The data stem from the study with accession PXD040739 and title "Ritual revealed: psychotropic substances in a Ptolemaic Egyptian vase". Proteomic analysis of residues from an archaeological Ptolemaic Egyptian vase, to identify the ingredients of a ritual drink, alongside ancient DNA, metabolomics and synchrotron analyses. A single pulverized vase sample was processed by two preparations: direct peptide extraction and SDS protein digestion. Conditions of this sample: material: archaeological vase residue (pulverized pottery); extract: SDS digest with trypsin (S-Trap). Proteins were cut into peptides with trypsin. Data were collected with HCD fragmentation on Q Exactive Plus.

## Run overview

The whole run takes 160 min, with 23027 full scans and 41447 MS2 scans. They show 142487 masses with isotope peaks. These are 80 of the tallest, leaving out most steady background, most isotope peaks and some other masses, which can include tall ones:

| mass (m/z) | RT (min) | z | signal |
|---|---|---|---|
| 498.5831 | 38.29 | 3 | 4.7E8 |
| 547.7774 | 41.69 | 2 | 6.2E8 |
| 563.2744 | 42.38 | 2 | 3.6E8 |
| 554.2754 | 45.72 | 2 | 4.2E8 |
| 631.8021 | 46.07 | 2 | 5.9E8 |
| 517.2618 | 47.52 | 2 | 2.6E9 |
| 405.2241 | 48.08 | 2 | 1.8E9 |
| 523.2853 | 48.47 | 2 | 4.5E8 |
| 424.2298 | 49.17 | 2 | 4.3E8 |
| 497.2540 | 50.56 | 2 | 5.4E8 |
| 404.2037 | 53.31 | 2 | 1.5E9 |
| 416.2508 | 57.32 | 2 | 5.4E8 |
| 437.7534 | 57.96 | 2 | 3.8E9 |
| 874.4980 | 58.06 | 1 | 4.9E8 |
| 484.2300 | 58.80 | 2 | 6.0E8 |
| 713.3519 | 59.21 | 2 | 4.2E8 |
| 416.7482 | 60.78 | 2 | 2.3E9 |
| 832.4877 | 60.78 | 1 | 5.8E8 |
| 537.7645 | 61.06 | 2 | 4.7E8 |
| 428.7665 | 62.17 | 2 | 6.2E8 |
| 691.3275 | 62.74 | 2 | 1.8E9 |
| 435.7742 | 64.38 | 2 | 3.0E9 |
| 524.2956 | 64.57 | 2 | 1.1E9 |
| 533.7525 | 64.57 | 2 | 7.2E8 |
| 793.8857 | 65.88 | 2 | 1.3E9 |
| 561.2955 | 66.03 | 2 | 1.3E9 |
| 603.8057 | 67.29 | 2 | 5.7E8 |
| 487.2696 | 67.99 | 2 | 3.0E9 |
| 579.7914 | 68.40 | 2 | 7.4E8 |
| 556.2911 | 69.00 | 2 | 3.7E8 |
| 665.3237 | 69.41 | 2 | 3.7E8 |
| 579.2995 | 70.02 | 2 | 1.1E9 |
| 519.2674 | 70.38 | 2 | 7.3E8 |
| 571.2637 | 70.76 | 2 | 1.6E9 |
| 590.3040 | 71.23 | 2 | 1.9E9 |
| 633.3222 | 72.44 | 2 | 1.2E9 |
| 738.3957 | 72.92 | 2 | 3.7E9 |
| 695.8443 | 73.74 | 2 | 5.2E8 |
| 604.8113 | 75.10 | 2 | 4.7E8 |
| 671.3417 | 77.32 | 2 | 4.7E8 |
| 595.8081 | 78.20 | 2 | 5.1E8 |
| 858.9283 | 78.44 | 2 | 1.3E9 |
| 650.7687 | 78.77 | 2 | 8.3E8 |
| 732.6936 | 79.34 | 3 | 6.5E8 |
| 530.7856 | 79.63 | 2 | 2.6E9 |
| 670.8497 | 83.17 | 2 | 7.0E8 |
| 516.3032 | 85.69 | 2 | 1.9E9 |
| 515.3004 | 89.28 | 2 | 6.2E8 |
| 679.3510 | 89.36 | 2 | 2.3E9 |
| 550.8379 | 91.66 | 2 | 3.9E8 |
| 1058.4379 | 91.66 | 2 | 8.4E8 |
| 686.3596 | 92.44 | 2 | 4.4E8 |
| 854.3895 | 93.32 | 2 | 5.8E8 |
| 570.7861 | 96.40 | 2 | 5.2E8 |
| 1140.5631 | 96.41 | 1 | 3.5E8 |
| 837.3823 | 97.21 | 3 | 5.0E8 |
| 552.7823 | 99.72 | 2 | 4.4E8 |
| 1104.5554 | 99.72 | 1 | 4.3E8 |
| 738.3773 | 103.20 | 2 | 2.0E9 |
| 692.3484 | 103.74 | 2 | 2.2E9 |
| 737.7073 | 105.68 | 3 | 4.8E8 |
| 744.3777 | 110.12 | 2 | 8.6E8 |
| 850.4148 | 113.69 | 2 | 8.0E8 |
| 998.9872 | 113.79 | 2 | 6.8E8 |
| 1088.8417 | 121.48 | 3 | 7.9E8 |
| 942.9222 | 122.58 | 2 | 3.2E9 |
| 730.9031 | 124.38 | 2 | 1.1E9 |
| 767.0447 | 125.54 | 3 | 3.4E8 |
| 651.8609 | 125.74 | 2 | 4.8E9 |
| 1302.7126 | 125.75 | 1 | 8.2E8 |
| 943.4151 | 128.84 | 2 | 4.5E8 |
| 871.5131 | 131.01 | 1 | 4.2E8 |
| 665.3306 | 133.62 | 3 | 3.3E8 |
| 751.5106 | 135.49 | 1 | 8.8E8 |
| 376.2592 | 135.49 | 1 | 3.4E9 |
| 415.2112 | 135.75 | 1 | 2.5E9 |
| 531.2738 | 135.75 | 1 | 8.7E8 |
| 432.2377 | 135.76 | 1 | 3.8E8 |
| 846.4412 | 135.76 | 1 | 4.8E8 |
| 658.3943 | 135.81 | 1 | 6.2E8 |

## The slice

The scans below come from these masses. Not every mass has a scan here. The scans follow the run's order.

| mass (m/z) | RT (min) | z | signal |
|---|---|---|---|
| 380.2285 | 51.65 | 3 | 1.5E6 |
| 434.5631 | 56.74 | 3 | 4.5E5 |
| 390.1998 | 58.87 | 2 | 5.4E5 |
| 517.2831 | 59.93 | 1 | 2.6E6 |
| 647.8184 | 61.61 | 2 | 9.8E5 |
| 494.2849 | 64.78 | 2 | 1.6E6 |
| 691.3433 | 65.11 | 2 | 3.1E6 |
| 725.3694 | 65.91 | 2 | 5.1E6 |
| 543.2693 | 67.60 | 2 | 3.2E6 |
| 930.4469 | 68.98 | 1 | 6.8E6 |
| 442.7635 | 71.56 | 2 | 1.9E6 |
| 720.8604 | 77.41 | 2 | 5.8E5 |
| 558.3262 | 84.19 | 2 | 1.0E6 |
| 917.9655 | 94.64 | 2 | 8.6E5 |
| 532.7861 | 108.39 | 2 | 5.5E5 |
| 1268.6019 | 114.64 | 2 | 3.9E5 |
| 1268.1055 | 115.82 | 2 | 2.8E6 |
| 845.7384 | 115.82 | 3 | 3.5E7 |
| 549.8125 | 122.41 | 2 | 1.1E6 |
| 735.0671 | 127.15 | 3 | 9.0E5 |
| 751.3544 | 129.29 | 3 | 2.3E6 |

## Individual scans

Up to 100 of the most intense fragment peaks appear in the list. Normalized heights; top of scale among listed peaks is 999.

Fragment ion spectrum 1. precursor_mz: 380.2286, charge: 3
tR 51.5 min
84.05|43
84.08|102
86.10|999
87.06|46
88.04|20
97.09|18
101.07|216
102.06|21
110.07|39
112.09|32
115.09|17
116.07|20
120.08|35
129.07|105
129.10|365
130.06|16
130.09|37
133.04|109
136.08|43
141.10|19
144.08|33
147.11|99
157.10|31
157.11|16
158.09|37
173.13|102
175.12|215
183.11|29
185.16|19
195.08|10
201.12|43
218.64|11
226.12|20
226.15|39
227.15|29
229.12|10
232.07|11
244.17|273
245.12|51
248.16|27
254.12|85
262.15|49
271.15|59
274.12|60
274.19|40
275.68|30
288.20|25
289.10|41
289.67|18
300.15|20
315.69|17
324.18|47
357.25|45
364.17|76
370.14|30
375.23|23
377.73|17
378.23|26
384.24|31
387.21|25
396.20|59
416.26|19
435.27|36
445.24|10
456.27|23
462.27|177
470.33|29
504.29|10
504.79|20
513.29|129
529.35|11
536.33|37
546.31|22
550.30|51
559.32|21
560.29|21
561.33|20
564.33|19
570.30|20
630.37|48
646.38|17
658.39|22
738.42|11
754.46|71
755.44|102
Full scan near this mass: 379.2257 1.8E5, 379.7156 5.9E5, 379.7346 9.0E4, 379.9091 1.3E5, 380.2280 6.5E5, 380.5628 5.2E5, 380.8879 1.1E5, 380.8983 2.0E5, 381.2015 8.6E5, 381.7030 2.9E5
Best match: INRPPVSLSR
Certainty: 0.99
Marked peaks: [(86.10, "imm L/I"), (87.06, "imm N"), (112.09, "imm R-NH3"), (157.11, "y1-H2O"), (158.09, "y1-NH3"), (175.12, "y1"), (245.12, "y2-NH3"), (262.15, "y2"), (289.67, "b5(2+)"), (375.23, "y3"), (378.23, "y7(2+)"), (384.24, "b3"), (445.24, "y4-NH3"), (456.27, "y8(2+)"), (462.27, "y4"), (504.29, "y9-H2O(2+)"), (504.79, "y9-NH3(2+)"), (513.29, "y9(2+)"), (561.33, "y5"), (658.39, "y6"), (738.42, "y7-NH3"), (755.44, "y7")]
Another precursor seems to contribute: GAC[+57.0215]LLPK, charge 2, m/z 379.72; its peaks: b2 129.07, y1 147.11, y2 244.17, b3 289.10, y3 357.25, y4 470.33, y5 630.37

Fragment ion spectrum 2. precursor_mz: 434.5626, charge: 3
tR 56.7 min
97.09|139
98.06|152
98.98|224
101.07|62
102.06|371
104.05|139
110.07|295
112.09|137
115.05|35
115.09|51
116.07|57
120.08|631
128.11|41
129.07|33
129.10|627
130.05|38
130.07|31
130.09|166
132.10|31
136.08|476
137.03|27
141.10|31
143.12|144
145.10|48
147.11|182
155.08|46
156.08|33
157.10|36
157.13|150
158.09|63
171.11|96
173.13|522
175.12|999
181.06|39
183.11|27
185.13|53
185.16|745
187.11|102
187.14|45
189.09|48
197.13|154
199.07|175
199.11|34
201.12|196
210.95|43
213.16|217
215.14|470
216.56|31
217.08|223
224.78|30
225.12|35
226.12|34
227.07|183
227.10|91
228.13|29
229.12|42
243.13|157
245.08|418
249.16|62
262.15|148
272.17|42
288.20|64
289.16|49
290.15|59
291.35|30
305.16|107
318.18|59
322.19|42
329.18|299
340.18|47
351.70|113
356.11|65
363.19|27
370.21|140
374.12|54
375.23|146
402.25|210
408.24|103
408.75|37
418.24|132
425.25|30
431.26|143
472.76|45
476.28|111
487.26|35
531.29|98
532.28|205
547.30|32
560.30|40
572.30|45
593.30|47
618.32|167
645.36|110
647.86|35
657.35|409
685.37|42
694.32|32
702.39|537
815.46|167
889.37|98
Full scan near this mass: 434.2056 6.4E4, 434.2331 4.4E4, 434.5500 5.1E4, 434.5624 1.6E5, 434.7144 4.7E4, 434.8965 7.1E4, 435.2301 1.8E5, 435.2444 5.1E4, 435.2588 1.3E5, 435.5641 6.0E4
Best match: LEDELGINKDR
Certainty: 0.99
Marked peaks: [(102.06, "imm E"), (112.09, "imm R-NH3"), (158.09, "y1-NH3"), (175.12, "y1"), (215.14, "a2"), (225.12, "b2-H2O"), (243.13, "b2"), (290.15, "y2"), (351.70, "y6(2+)"), (356.11, "internal EDE-H2O"), (374.12, "internal EDE"), (408.24, "y7(2+)"), (418.24, "y3"), (472.76, "y8(2+)"), (532.28, "y4"), (645.36, "y5"), (685.37, "y6-NH3"), (702.39, "y6"), (815.46, "y7")]

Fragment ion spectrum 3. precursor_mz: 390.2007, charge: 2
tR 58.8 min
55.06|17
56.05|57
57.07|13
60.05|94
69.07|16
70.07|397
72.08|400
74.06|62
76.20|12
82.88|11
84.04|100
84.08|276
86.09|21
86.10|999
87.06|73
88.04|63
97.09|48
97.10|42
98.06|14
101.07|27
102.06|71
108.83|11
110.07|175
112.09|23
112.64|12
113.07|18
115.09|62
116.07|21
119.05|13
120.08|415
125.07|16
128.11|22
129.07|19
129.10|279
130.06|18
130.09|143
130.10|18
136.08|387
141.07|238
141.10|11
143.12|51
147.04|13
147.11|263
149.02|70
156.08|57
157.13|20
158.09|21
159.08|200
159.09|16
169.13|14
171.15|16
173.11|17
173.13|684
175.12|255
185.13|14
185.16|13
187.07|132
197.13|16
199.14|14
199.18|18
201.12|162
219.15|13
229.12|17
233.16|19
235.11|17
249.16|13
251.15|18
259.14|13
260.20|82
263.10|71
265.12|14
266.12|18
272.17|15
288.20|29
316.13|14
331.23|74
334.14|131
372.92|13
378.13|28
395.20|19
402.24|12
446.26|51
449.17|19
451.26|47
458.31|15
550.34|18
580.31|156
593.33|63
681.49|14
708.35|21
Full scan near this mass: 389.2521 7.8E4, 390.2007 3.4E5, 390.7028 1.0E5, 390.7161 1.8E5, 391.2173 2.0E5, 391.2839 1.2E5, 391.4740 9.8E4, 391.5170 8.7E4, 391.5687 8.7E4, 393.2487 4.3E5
Best match: GEFDALK
Certainty: 0.90
Marked peaks: [(84.04, "imm E-H2O"), (84.08, "imm K-NH3"), (86.10, "imm L/I"), (88.04, "imm D"), (102.06, "imm E"), (120.08, "imm F"), (129.10, "y1-H2O"), (130.09, "y1-NH3"), (147.11, "y1"), (159.08, "a2"), (187.07, "b2"), (260.20, "y2"), (316.13, "b3-H2O"), (331.23, "y3"), (334.14, "b3"), (446.26, "y4"), (449.17, "b4"), (593.33, "y5")]

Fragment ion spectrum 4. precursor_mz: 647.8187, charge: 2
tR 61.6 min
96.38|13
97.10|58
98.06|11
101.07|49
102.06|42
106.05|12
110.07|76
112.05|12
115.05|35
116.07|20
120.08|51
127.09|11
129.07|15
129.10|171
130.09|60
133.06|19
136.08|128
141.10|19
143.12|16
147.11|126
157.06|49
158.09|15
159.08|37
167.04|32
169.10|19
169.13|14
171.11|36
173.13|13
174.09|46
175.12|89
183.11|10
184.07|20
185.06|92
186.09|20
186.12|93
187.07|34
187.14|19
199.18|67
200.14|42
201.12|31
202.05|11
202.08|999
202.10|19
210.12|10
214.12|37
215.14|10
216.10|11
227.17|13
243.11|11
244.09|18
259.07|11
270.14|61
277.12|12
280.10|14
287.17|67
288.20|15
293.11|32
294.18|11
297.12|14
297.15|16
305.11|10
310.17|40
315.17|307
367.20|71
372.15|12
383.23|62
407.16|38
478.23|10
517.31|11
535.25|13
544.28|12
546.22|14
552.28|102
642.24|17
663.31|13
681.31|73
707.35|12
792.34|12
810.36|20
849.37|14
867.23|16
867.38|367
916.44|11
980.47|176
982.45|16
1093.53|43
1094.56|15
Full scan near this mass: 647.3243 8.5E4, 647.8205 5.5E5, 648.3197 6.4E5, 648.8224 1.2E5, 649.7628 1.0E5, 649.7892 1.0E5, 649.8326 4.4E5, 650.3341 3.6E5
Best match: KGEYQTDPATGK
Certainty: 0.45
Lower-ranked matches: none of these [0.55]
Marked peaks: [(101.07, "imm Q"), (102.06, "imm E"), (129.10, "y1-H2O"), (130.09, "y1-NH3"), (136.08, "imm Y"), (147.11, "y1"), (169.10, "b2-NH3"), (186.12, "b2"), (270.14, "internal PAT"), (287.17, "a3"), (297.15, "b3-H2O"), (315.17, "b3"), (478.23, "b4"), (980.47, "y9")]

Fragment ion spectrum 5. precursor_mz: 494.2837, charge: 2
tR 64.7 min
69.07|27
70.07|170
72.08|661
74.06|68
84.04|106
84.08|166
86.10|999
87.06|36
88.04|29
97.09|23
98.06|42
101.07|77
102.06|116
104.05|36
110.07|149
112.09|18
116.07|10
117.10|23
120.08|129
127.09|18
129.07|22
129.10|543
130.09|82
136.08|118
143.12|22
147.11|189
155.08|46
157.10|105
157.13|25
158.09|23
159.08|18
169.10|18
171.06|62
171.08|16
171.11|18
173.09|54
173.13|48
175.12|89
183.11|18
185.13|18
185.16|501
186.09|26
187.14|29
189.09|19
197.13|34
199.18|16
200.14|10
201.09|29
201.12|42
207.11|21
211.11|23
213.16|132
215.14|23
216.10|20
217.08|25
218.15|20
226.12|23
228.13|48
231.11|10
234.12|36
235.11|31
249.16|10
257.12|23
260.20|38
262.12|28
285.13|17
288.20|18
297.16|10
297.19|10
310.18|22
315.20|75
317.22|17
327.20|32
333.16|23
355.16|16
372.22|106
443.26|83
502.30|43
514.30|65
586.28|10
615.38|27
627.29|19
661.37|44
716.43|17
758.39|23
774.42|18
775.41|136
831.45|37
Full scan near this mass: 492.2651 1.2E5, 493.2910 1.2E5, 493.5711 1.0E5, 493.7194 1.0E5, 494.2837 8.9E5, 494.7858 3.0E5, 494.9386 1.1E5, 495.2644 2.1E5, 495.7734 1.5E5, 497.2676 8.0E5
Best match: VINFAAGPAK
Certainty: 0.99
Marked peaks: [(70.07, "imm P"), (72.08, "imm V"), (84.08, "imm K-NH3"), (86.10, "imm L/I"), (87.06, "imm N"), (101.07, "internal AG-CO"), (120.08, "imm F"), (127.09, "internal GP-CO"), (129.07, "internal AG"), (129.10, "y1-H2O"), (130.09, "y1-NH3"), (147.11, "y1"), (155.08, "internal GP"), (169.10, "internal PA"), (185.16, "a2"), (200.14, "y2-H2O"), (201.12, "y2-NH3"), (213.16, "b2"), (218.15, "y2"), (226.12, "internal AGP"), (228.13, "internal IN"), (234.12, "internal NF-CO"), (262.12, "internal NF"), (297.16, "internal AAGP"), (297.19, "y3-H2O"), (310.18, "b3-NH3"), (315.20, "y3"), (327.20, "b3"), (333.16, "internal NFA"), (372.22, "y4"), (443.26, "y5"), (514.30, "y6"), (661.37, "y7"), (758.39, "y8-NH3"), (775.41, "y8")]

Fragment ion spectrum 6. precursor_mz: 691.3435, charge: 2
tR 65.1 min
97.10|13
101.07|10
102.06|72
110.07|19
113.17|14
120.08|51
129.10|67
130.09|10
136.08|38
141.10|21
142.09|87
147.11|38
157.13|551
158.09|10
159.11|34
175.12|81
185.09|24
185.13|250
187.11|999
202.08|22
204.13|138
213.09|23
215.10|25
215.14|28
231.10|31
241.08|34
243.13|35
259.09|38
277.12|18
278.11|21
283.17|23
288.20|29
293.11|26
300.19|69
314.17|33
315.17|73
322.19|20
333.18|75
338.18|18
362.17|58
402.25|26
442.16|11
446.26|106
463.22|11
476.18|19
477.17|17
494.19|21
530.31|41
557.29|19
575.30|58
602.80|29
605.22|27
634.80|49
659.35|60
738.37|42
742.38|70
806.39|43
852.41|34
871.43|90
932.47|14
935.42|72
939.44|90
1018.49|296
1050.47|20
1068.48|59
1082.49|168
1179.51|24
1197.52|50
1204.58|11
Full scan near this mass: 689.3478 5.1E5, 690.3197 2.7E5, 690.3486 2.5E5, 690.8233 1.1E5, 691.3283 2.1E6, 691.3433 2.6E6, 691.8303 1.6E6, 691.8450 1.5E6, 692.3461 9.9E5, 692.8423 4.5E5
Best match: IK[+58.0055]FEM[+15.9949]EQNLR
Certainty: 0.75
Lower-ranked matches: none of these [0.25]
Marked peaks: [(101.07, "imm Q"), (102.06, "imm E"), (120.08, "imm F"), (158.09, "y1-NH3"), (175.12, "y1"), (283.17, "b2-NH3"), (288.20, "y2"), (300.19, "b2"), (362.17, "b5(2+)"), (402.25, "y3"), (530.31, "y4"), (602.80, "y9-CH4SO(2+)"), (634.80, "y9(2+)"), (659.35, "y5"), (742.38, "y6-CH4SO"), (806.39, "y6"), (871.43, "y7-CH4SO"), (935.42, "y7"), (1018.49, "y8-CH4SO"), (1082.49, "y8")]

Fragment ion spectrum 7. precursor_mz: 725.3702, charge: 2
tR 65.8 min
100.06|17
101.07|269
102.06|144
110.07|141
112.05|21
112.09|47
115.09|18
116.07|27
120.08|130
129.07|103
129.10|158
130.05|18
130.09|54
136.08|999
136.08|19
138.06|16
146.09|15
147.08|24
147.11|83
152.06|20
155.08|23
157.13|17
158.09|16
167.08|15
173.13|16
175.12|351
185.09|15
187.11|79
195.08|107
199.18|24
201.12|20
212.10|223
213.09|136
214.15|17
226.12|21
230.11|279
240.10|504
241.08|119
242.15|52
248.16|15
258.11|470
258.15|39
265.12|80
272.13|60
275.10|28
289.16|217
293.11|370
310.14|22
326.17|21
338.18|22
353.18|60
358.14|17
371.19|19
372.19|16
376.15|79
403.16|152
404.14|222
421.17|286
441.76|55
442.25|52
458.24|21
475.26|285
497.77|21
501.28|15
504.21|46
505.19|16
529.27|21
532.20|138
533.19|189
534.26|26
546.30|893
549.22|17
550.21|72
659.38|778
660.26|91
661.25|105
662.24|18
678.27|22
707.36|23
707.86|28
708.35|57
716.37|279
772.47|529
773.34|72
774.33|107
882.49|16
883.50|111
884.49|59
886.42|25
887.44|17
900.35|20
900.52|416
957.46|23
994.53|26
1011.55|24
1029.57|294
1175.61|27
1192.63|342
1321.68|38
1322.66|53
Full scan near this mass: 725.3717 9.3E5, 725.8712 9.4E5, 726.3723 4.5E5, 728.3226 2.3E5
Best match: QEYEQLIAK[+58.0055]NR
Certainty: 0.75
Lower-ranked matches: none of these [0.25]
Marked peaks: [(101.07, "a1"), (102.06, "imm E"), (112.09, "imm R-NH3"), (136.08, "imm Y"), (158.09, "y1-NH3"), (175.12, "y1"), (214.15, "internal QL-CO"), (230.11, "a2"), (240.10, "b2-H2O"), (241.08, "b2-NH3"), (242.15, "internal QL"), (258.11, "b2"), (258.15, "internal AK[+58.0055]"), (265.12, "internal EY-CO"), (272.13, "y2-NH3"), (275.10, "internal EY-H2O"), (289.16, "y2"), (293.11, "internal EY"), (353.18, "internal EQL-H2O"), (371.19, "internal EQL"), (372.19, "internal AK[+58.0055]N"), (403.16, "b3-H2O"), (404.14, "b3-NH3"), (421.17, "b3"), (442.25, "y7-NH3(2+)"), (458.24, "y3-NH3"), (475.26, "y3"), (529.27, "y4-NH3"), (532.20, "b4-H2O"), (533.19, "b4-NH3"), (534.26, "internal YEQL"), (546.30, "y4"), (550.21, "b4"), (659.38, "y5"), (660.26, "b5-H2O"), (661.25, "b5-NH3"), (678.27, "b5"), (716.37, "precursor-H2O(2+)"), (772.47, "y6"), (773.34, "b6-H2O"), (774.33, "b6-NH3"), (883.50, "y7-NH3"), (886.42, "b7-H2O"), (900.52, "y7"), (957.46, "b8-H2O"), (1011.55, "y8-H2O"), (1029.57, "y8"), (1175.61, "y9-NH3"), (1192.63, "y9"), (1321.68, "y10")]

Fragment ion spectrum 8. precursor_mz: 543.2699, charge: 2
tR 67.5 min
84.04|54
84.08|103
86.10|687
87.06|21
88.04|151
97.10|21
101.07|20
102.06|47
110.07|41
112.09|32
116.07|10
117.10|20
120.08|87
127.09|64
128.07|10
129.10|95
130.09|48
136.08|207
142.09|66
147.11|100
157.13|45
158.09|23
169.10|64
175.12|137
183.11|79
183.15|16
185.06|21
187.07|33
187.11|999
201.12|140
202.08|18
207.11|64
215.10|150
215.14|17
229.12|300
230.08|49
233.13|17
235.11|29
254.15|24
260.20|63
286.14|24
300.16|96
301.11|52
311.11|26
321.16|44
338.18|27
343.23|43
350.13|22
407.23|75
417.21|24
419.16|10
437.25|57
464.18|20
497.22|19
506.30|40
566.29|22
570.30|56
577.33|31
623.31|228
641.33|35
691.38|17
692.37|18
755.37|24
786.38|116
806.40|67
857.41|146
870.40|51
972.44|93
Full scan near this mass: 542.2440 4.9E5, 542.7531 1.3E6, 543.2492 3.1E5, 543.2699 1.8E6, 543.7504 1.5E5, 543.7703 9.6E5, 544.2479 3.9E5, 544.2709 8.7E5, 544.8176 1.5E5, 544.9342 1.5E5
Best match: LDAYGEVYR
Certainty: 0.99
Marked peaks: [(84.04, "imm E-H2O"), (86.10, "imm L/I"), (88.04, "imm D"), (102.06, "imm E"), (112.09, "imm R-NH3"), (136.08, "imm Y"), (158.09, "y1-NH3"), (175.12, "y1"), (187.07, "internal DA"), (201.12, "a2"), (207.11, "internal AY-CO"), (229.12, "b2"), (235.11, "internal AY"), (286.14, "internal GEV"), (300.16, "b3"), (321.16, "y2-NH3"), (338.18, "y2"), (350.13, "internal DAY"), (437.25, "y3"), (566.29, "y4"), (623.31, "y5"), (786.38, "y6"), (857.41, "y7"), (972.44, "y8")]
Another precursor seems to contribute: DVDNAYM[+15.9949]IK, charge 2, m/z 542.75; its peaks: y1 147.11, b2 215.10, y2 260.20, y3 407.23, y4 570.30, y5 641.33, y7 870.40

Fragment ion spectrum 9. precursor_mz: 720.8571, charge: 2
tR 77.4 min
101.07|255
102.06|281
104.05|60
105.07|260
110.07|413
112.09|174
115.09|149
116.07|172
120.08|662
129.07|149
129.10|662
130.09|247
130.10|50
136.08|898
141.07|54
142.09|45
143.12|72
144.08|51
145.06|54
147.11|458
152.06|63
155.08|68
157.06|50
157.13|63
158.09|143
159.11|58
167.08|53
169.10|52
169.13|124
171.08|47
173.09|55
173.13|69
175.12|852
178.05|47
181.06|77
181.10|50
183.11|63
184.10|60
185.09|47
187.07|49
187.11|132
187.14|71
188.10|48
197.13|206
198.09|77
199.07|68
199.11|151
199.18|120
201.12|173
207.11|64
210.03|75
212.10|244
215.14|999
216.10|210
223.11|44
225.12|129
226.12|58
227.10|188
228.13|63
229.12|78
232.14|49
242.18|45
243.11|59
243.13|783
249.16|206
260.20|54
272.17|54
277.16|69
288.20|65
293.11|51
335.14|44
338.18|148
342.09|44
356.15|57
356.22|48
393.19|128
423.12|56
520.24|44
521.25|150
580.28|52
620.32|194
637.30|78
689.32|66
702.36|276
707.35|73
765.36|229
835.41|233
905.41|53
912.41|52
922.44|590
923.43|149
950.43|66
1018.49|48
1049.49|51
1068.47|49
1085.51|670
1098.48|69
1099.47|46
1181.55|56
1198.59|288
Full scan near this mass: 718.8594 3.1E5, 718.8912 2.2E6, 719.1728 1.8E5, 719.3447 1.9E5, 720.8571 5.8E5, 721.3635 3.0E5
Best match: EIIYSNTVQSMR
Certainty: 0.90
Marked peaks: [(101.07, "imm Q"), (102.06, "a1"), (104.05, "imm M"), (112.09, "imm R-NH3"), (136.08, "imm Y"), (158.09, "y1-NH3"), (173.13, "internal TV-CO"), (175.12, "y1"), (183.11, "internal TV-H2O"), (188.10, "internal NT-CO"), (198.09, "internal NT-H2O"), (201.12, "internal TV"), (215.14, "a2"), (216.10, "internal NT"), (225.12, "b2-H2O"), (228.13, "internal VQ"), (243.13, "b2"), (249.16, "internal IY-CO"), (277.16, "internal IY"), (356.22, "b3"), (393.19, "y3"), (521.25, "y4"), (620.32, "y5"), (835.41, "y7"), (905.41, "y8-NH3"), (922.44, "y8"), (1068.47, "y9-NH3"), (1085.51, "y9"), (1181.55, "y10-NH3"), (1198.59, "y10")]

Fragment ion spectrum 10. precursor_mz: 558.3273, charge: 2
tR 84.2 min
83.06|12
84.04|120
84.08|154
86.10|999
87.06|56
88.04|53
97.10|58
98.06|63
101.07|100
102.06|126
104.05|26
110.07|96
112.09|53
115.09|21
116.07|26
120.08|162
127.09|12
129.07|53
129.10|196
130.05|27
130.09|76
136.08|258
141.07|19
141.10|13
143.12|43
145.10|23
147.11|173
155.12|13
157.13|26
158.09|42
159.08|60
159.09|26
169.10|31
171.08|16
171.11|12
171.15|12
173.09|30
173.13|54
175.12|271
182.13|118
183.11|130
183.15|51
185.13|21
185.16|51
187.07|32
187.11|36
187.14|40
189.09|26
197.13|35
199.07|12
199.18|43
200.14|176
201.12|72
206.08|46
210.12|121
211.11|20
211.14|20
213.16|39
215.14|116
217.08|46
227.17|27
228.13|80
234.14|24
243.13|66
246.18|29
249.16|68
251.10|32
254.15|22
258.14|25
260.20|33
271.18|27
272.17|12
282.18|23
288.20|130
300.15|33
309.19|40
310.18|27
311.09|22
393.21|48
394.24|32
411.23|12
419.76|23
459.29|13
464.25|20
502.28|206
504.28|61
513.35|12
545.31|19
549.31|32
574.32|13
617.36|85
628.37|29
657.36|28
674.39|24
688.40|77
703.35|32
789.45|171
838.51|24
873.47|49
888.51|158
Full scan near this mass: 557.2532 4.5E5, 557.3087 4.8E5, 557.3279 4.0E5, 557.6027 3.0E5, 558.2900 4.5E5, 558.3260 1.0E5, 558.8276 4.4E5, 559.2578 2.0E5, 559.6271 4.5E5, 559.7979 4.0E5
Best match: QVVTALSELR
Certainty: 0.99
Marked peaks: [(84.04, "imm E-H2O"), (86.10, "imm L/I"), (101.07, "a1"), (102.06, "imm E"), (112.09, "imm R-NH3"), (158.09, "y1-NH3"), (175.12, "y1"), (200.14, "a2"), (210.12, "b2-H2O"), (211.11, "b2-NH3"), (228.13, "b2"), (271.18, "y2-NH3"), (288.20, "y2"), (309.19, "b3-H2O"), (310.18, "b3-NH3"), (411.23, "b4-NH3"), (504.28, "y4"), (549.31, "precursor-H2O(2+)"), (617.36, "y5"), (688.40, "y6"), (789.45, "y7"), (888.51, "y8")]

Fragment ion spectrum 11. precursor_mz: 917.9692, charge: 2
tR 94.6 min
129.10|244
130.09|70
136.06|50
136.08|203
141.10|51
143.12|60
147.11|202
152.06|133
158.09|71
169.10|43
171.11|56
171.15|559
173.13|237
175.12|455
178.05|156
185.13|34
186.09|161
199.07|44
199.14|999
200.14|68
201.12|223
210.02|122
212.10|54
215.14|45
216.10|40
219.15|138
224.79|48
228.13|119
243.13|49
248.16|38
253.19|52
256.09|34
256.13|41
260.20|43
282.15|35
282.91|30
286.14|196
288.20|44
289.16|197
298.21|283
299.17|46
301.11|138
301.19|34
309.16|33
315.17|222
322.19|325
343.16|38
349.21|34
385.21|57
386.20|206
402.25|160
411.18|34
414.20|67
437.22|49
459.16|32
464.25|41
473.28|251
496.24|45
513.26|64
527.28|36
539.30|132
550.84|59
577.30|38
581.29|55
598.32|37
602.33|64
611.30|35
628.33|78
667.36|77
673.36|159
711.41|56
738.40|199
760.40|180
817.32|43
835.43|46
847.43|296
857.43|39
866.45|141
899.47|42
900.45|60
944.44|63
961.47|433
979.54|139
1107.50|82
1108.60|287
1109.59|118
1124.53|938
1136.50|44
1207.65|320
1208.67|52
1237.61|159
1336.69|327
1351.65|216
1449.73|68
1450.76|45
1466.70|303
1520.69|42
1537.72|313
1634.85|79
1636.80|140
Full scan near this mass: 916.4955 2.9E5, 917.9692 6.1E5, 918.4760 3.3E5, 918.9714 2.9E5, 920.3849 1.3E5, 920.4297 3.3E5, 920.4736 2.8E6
Best match: VVVADNLYNSSAEALNR
Certainty: 0.99
Marked peaks: [(136.08, "imm Y"), (143.12, "internal VA-CO"), (158.09, "y1-NH3"), (171.11, "internal VA"), (171.15, "a2"), (175.12, "y1"), (185.13, "internal AL"), (199.14, "b2"), (200.14, "internal NL-CO"), (228.13, "internal NL"), (286.14, "internal VAD"), (289.16, "y2"), (298.21, "b3"), (299.17, "internal ALN"), (301.11, "internal ADN"), (343.16, "internal DNL"), (385.21, "internal VVAD"), (402.25, "y3"), (414.20, "internal ADNL"), (473.28, "y4"), (581.29, "b6-NH3"), (598.32, "b6"), (602.33, "y5"), (673.36, "y6"), (711.41, "b7"), (760.40, "y7"), (847.43, "y8"), (857.43, "b8-NH3"), (944.44, "y9-NH3"), (961.47, "y9"), (1107.50, "y10-NH3"), (1124.53, "y10"), (1237.61, "y11"), (1351.65, "y12"), (1466.70, "y13"), (1520.69, "y14-NH3"), (1537.72, "y14"), (1636.80, "y15")]
Another precursor seems to contribute: TVNALEVELQAQHNLR, charge 2, m/z 918.00; its peaks: b2 201.12, y2 288.20, b3 315.17, b4 386.20, y4 539.30, b6 628.33, y5 667.36, y6 738.40, y8 979.54, y10 1207.65, y11 1336.69

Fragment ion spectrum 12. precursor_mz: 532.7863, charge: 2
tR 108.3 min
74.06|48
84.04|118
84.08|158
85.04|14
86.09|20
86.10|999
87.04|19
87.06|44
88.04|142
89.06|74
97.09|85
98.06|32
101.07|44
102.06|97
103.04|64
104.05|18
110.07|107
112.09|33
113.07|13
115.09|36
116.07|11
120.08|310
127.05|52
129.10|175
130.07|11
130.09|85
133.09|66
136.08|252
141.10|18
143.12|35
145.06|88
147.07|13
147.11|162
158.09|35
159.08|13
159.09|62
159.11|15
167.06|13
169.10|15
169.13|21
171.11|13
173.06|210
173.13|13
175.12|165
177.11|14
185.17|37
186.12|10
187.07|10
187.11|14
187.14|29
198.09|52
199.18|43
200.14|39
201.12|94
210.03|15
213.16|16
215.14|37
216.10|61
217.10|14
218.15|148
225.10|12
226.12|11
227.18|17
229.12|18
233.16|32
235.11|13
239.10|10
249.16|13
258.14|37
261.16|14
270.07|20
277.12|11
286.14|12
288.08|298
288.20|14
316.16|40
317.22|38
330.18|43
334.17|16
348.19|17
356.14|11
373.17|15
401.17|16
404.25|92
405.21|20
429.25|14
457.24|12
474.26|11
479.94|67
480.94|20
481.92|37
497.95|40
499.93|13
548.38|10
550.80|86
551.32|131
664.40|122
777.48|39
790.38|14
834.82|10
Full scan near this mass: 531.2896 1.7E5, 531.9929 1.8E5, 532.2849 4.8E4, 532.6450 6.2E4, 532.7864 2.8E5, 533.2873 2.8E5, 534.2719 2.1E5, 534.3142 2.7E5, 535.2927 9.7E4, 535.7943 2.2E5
Best match: DGDLLFSVAK
Certainty: 0.99
Marked peaks: [(84.08, "imm K-NH3"), (86.10, "imm L/I"), (88.04, "a1"), (120.08, "imm F"), (129.10, "y1-H2O"), (130.09, "y1-NH3"), (143.12, "internal VA-CO"), (145.06, "a2"), (147.11, "y1"), (159.11, "internal SV-CO"), (169.10, "internal SV-H2O"), (171.11, "internal VA"), (173.06, "b2"), (187.11, "internal SV"), (199.18, "internal LL-CO"), (200.14, "y2-H2O"), (201.12, "y2-NH3"), (217.10, "internal FS-H2O"), (218.15, "y2"), (227.18, "internal LL"), (229.12, "internal DL"), (233.16, "internal LF-CO"), (235.11, "internal FS"), (258.14, "internal SVA"), (261.16, "internal LF"), (270.07, "b3-H2O"), (286.14, "internal GDL"), (288.08, "b3"), (316.16, "internal FSV-H2O"), (317.22, "y3"), (330.18, "internal LFS-H2O"), (334.17, "internal FSV"), (348.19, "internal LFS"), (373.17, "a4"), (401.17, "b4"), (404.25, "y4"), (405.21, "internal FSVA"), (551.32, "y5"), (664.40, "y6")]

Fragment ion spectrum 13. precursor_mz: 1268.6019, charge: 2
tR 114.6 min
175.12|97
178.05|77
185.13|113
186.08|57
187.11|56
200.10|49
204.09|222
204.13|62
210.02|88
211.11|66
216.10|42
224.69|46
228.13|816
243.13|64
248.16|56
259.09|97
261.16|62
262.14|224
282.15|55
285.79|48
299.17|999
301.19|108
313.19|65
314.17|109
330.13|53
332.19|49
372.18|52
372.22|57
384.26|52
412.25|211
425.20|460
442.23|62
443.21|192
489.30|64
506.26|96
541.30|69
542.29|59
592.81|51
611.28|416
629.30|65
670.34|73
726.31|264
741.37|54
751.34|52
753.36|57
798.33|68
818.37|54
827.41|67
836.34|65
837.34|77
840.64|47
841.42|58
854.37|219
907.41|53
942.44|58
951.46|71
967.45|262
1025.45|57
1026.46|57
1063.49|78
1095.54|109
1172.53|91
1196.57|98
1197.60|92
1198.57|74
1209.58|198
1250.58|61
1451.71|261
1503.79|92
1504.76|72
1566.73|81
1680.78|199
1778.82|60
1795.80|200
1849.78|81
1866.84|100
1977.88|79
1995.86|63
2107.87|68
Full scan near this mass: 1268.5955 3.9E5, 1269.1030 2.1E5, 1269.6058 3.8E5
Best match: VQALEEAN[+0.9840]NDLENKIQDWYDK
Certainty: 0.95
Marked peaks: [(185.13, "internal AL"), (200.10, "internal QA"), (211.11, "b2-NH3"), (228.13, "b2"), (243.13, "internal LE"), (259.09, "internal EE"), (262.14, "y2"), (282.15, "b3-NH3"), (299.17, "b3"), (313.19, "internal QAL"), (314.17, "internal ALE"), (330.13, "internal EEA"), (372.18, "internal LEE"), (384.26, "a4"), (412.25, "b4"), (425.20, "y3"), (442.23, "internal QALE"), (443.21, "internal ALEE"), (541.30, "b5"), (611.28, "y4"), (670.34, "b6"), (726.31, "y5"), (741.37, "b7"), (837.34, "y6-NH3"), (854.37, "y6"), (967.45, "y7"), (1095.54, "y8"), (1198.57, "b11"), (1209.58, "y9"), (1451.71, "y11"), (1566.73, "y12"), (1680.78, "y13"), (1795.80, "y14"), (1866.84, "y15"), (1977.88, "y16-H2O"), (1995.86, "y16"), (2107.87, "y17-NH3")]

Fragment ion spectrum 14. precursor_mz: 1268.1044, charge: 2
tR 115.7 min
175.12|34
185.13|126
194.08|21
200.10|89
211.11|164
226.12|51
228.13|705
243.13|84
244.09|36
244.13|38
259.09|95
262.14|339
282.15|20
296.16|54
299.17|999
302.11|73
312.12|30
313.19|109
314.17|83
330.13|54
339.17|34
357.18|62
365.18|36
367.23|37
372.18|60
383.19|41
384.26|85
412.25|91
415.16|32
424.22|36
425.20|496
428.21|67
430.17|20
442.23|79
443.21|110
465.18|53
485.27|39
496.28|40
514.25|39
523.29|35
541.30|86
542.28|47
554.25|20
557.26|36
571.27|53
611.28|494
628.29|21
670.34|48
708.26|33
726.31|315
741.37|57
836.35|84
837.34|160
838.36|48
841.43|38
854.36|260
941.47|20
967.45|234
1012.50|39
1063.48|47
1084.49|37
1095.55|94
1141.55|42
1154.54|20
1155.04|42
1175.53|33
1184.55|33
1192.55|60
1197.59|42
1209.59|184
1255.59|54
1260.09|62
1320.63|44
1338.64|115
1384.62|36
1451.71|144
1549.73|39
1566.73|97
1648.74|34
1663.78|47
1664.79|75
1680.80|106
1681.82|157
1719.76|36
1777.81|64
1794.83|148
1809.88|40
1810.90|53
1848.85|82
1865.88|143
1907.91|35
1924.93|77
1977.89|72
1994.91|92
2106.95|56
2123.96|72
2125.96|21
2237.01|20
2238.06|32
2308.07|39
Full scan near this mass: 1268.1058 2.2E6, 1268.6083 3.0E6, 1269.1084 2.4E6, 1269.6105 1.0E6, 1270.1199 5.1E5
Against scan 13, this peptide measures about 0.99 Da lighter. The peaks in common include scan 13's y5, y6, y7, y8, y9, y11, y12 and y13. Shifted by that mass: scan 13's y14 to 1794.83, y15 to 1865.88.
Best match: VQALEEANNDLENKIQDWYDK
Certainty: 0.99
Marked peaks: [(185.13, "internal AL"), (200.10, "internal QA"), (211.11, "b2-NH3"), (228.13, "b2"), (243.13, "internal LE"), (244.09, "internal EN"), (244.13, "y2-H2O"), (259.09, "internal EE"), (262.14, "y2"), (282.15, "b3-NH3"), (296.16, "internal ALE-H2O"), (299.17, "b3"), (302.11, "internal DW"), (312.12, "internal EEA-H2O"), (313.19, "internal QAL"), (314.17, "internal ALE"), (330.13, "internal EEA"), (339.17, "internal LEN-H2O"), (357.18, "internal LEN"), (372.18, "internal LEE"), (384.26, "a4"), (412.25, "b4"), (415.16, "internal ANND"), (425.20, "y3"), (430.17, "internal QDW"), (442.23, "internal QALE"), (443.21, "internal ALEE"), (465.18, "internal DWY"), (485.27, "internal LENK"), (523.29, "b5-H2O"), (541.30, "b5"), (611.28, "y4"), (670.34, "b6"), (726.31, "y5"), (741.37, "b7"), (836.35, "y6-H2O"), (837.34, "y6-NH3"), (854.36, "y6"), (967.45, "y7"), (1084.49, "b10"), (1095.55, "y8"), (1154.54, "y19(2+)"), (1155.04, "y19(2+) 13C"), (1192.55, "y9-NH3"), (1209.59, "y9"), (1320.63, "y10-H2O"), (1338.64, "y10"), (1451.71, "y11"), (1549.73, "y12-NH3"), (1566.73, "y12"), (1664.79, "b15-NH3"), (1680.80, "y13"), (1681.82, "b15"), (1777.81, "y14-NH3"), (1794.83, "y14"), (1809.88, "b16"), (1848.85, "y15-NH3"), (1865.88, "y15"), (1907.91, "b17-NH3"), (1924.93, "b17"), (1977.89, "y16-NH3"), (1994.91, "y16"), (2106.95, "y17-NH3"), (2123.96, "y17"), (2237.01, "y18"), (2308.07, "y19")]

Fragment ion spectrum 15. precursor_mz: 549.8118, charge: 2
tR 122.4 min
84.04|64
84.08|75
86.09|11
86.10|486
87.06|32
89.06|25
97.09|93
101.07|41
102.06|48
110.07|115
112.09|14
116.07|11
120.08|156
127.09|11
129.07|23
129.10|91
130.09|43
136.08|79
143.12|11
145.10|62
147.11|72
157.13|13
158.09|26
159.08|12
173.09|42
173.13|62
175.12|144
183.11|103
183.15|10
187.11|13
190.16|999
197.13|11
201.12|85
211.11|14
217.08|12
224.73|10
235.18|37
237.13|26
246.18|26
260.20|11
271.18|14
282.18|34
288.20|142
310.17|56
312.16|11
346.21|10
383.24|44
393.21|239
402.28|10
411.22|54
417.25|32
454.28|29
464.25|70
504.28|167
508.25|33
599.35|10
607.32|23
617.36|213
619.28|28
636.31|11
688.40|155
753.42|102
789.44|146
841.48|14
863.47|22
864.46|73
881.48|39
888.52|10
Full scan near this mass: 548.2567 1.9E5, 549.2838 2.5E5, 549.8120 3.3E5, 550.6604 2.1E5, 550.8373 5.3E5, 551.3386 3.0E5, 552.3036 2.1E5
Relative to scan 10, this peptide measures about 17.03 Da lighter. Shared peaks include that scan's y1, y2, y4, y5, y6 and y7. Shifted by that mass: scan 10's b2 to 211.11.
Best match: [-17.0265]-QVVTALSELR
Certainty: 0.99
Marked peaks: [(84.04, "a1"), (86.10, "imm L/I"), (101.07, "imm Q"), (102.06, "imm E"), (112.09, "imm R-NH3"), (145.10, "internal TA-CO"), (158.09, "y1-NH3"), (173.09, "internal TA"), (173.13, "internal VT-CO"), (175.12, "y1"), (183.11, "a2"), (201.12, "internal VT"), (211.11, "b2"), (217.08, "internal SE"), (271.18, "y2-NH3"), (282.18, "a3"), (288.20, "y2"), (310.17, "b3"), (393.21, "b4-H2O"), (411.22, "b4"), (417.25, "y3"), (464.25, "b5-H2O"), (504.28, "y4"), (599.35, "y5-H2O"), (617.36, "y5"), (688.40, "y6"), (789.44, "y7")]

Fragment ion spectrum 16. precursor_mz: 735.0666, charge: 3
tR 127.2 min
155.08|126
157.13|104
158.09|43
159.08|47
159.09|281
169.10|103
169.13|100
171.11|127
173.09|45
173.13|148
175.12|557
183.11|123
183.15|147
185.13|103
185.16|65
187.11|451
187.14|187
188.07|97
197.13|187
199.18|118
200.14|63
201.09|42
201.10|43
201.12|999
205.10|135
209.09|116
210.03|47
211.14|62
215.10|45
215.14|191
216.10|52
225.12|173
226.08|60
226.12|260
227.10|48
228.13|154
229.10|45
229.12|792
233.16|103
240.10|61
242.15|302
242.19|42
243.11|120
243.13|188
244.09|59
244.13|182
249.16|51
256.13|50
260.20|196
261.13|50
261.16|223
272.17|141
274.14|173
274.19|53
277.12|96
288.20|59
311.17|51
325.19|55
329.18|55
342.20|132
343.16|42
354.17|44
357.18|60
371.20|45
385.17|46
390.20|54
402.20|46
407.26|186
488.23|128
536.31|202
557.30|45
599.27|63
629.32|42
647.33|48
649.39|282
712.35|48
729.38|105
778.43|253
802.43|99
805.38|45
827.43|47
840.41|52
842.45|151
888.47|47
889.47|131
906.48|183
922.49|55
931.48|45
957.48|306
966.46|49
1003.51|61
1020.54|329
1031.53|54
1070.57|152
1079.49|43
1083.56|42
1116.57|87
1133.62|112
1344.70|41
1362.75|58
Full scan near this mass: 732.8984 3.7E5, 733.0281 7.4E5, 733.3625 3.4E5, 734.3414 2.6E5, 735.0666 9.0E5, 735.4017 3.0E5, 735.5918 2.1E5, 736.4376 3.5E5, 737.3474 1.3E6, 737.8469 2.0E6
Best match: VELQSK[+58.0055]VDLLNQEIEFLK
Certainty: 0.70
Lower-ranked matches: none of these [0.30]
Marked peaks: [(201.12, "a2"), (229.12, "b2"), (242.19, "y2-H2O"), (260.20, "y2"), (311.17, "internal LQS-H2O"), (329.18, "internal LQS"), (342.20, "b3"), (371.20, "internal ELQ"), (390.20, "internal IEF"), (402.20, "internal QSK[+58.0055]"), (407.26, "y3"), (488.23, "internal SK[+58.0055]VD"), (536.31, "y4"), (557.30, "b5"), (649.39, "y5"), (729.38, "precursor-NH3(3+)"), (778.43, "y6"), (842.45, "b7"), (888.47, "y7-H2O"), (889.47, "y7-NH3"), (906.48, "y7"), (922.49, "y15-H2O(2+)"), (931.48, "y15(2+)"), (957.48, "b8"), (1003.51, "y8-NH3"), (1020.54, "y8"), (1070.57, "b9"), (1133.62, "y9"), (1344.70, "y11-NH3")]

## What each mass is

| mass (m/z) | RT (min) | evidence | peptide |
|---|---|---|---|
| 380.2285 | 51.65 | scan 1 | INRPPVSLSR |
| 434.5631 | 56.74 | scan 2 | LEDELGINKDR |
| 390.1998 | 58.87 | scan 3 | GEFDALK |
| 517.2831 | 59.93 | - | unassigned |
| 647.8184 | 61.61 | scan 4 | KGEYQTDPATGK (only a guess) |
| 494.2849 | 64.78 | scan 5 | VINFAAGPAK |
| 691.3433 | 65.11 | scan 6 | IK[+58.0055]FEM[+15.9949]EQNLR (uncertain) |
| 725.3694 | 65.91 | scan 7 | QEYEQLIAK[+58.0055]NR (uncertain) |
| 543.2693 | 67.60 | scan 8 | LDAYGEVYR |
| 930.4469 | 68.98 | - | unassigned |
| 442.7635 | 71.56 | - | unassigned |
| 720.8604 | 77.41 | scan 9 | EIIYSNTVQSMR |
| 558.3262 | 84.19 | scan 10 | QVVTALSELR |
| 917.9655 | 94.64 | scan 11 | VVVADNLYNSSAEALNR |
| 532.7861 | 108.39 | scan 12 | DGDLLFSVAK |
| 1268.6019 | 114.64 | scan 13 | VQALEEAN[+0.9840]NDLENKIQDWYDK |
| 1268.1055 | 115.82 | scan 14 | VQALEEANNDLENKIQDWYDK |
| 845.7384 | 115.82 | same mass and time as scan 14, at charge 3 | VQALEEANNDLENKIQDWYDK |
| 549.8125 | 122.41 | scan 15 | [-17.0265]-QVVTALSELR |
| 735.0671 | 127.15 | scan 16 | VELQSK[+58.0055]VDLLNQEIEFLK (uncertain) |
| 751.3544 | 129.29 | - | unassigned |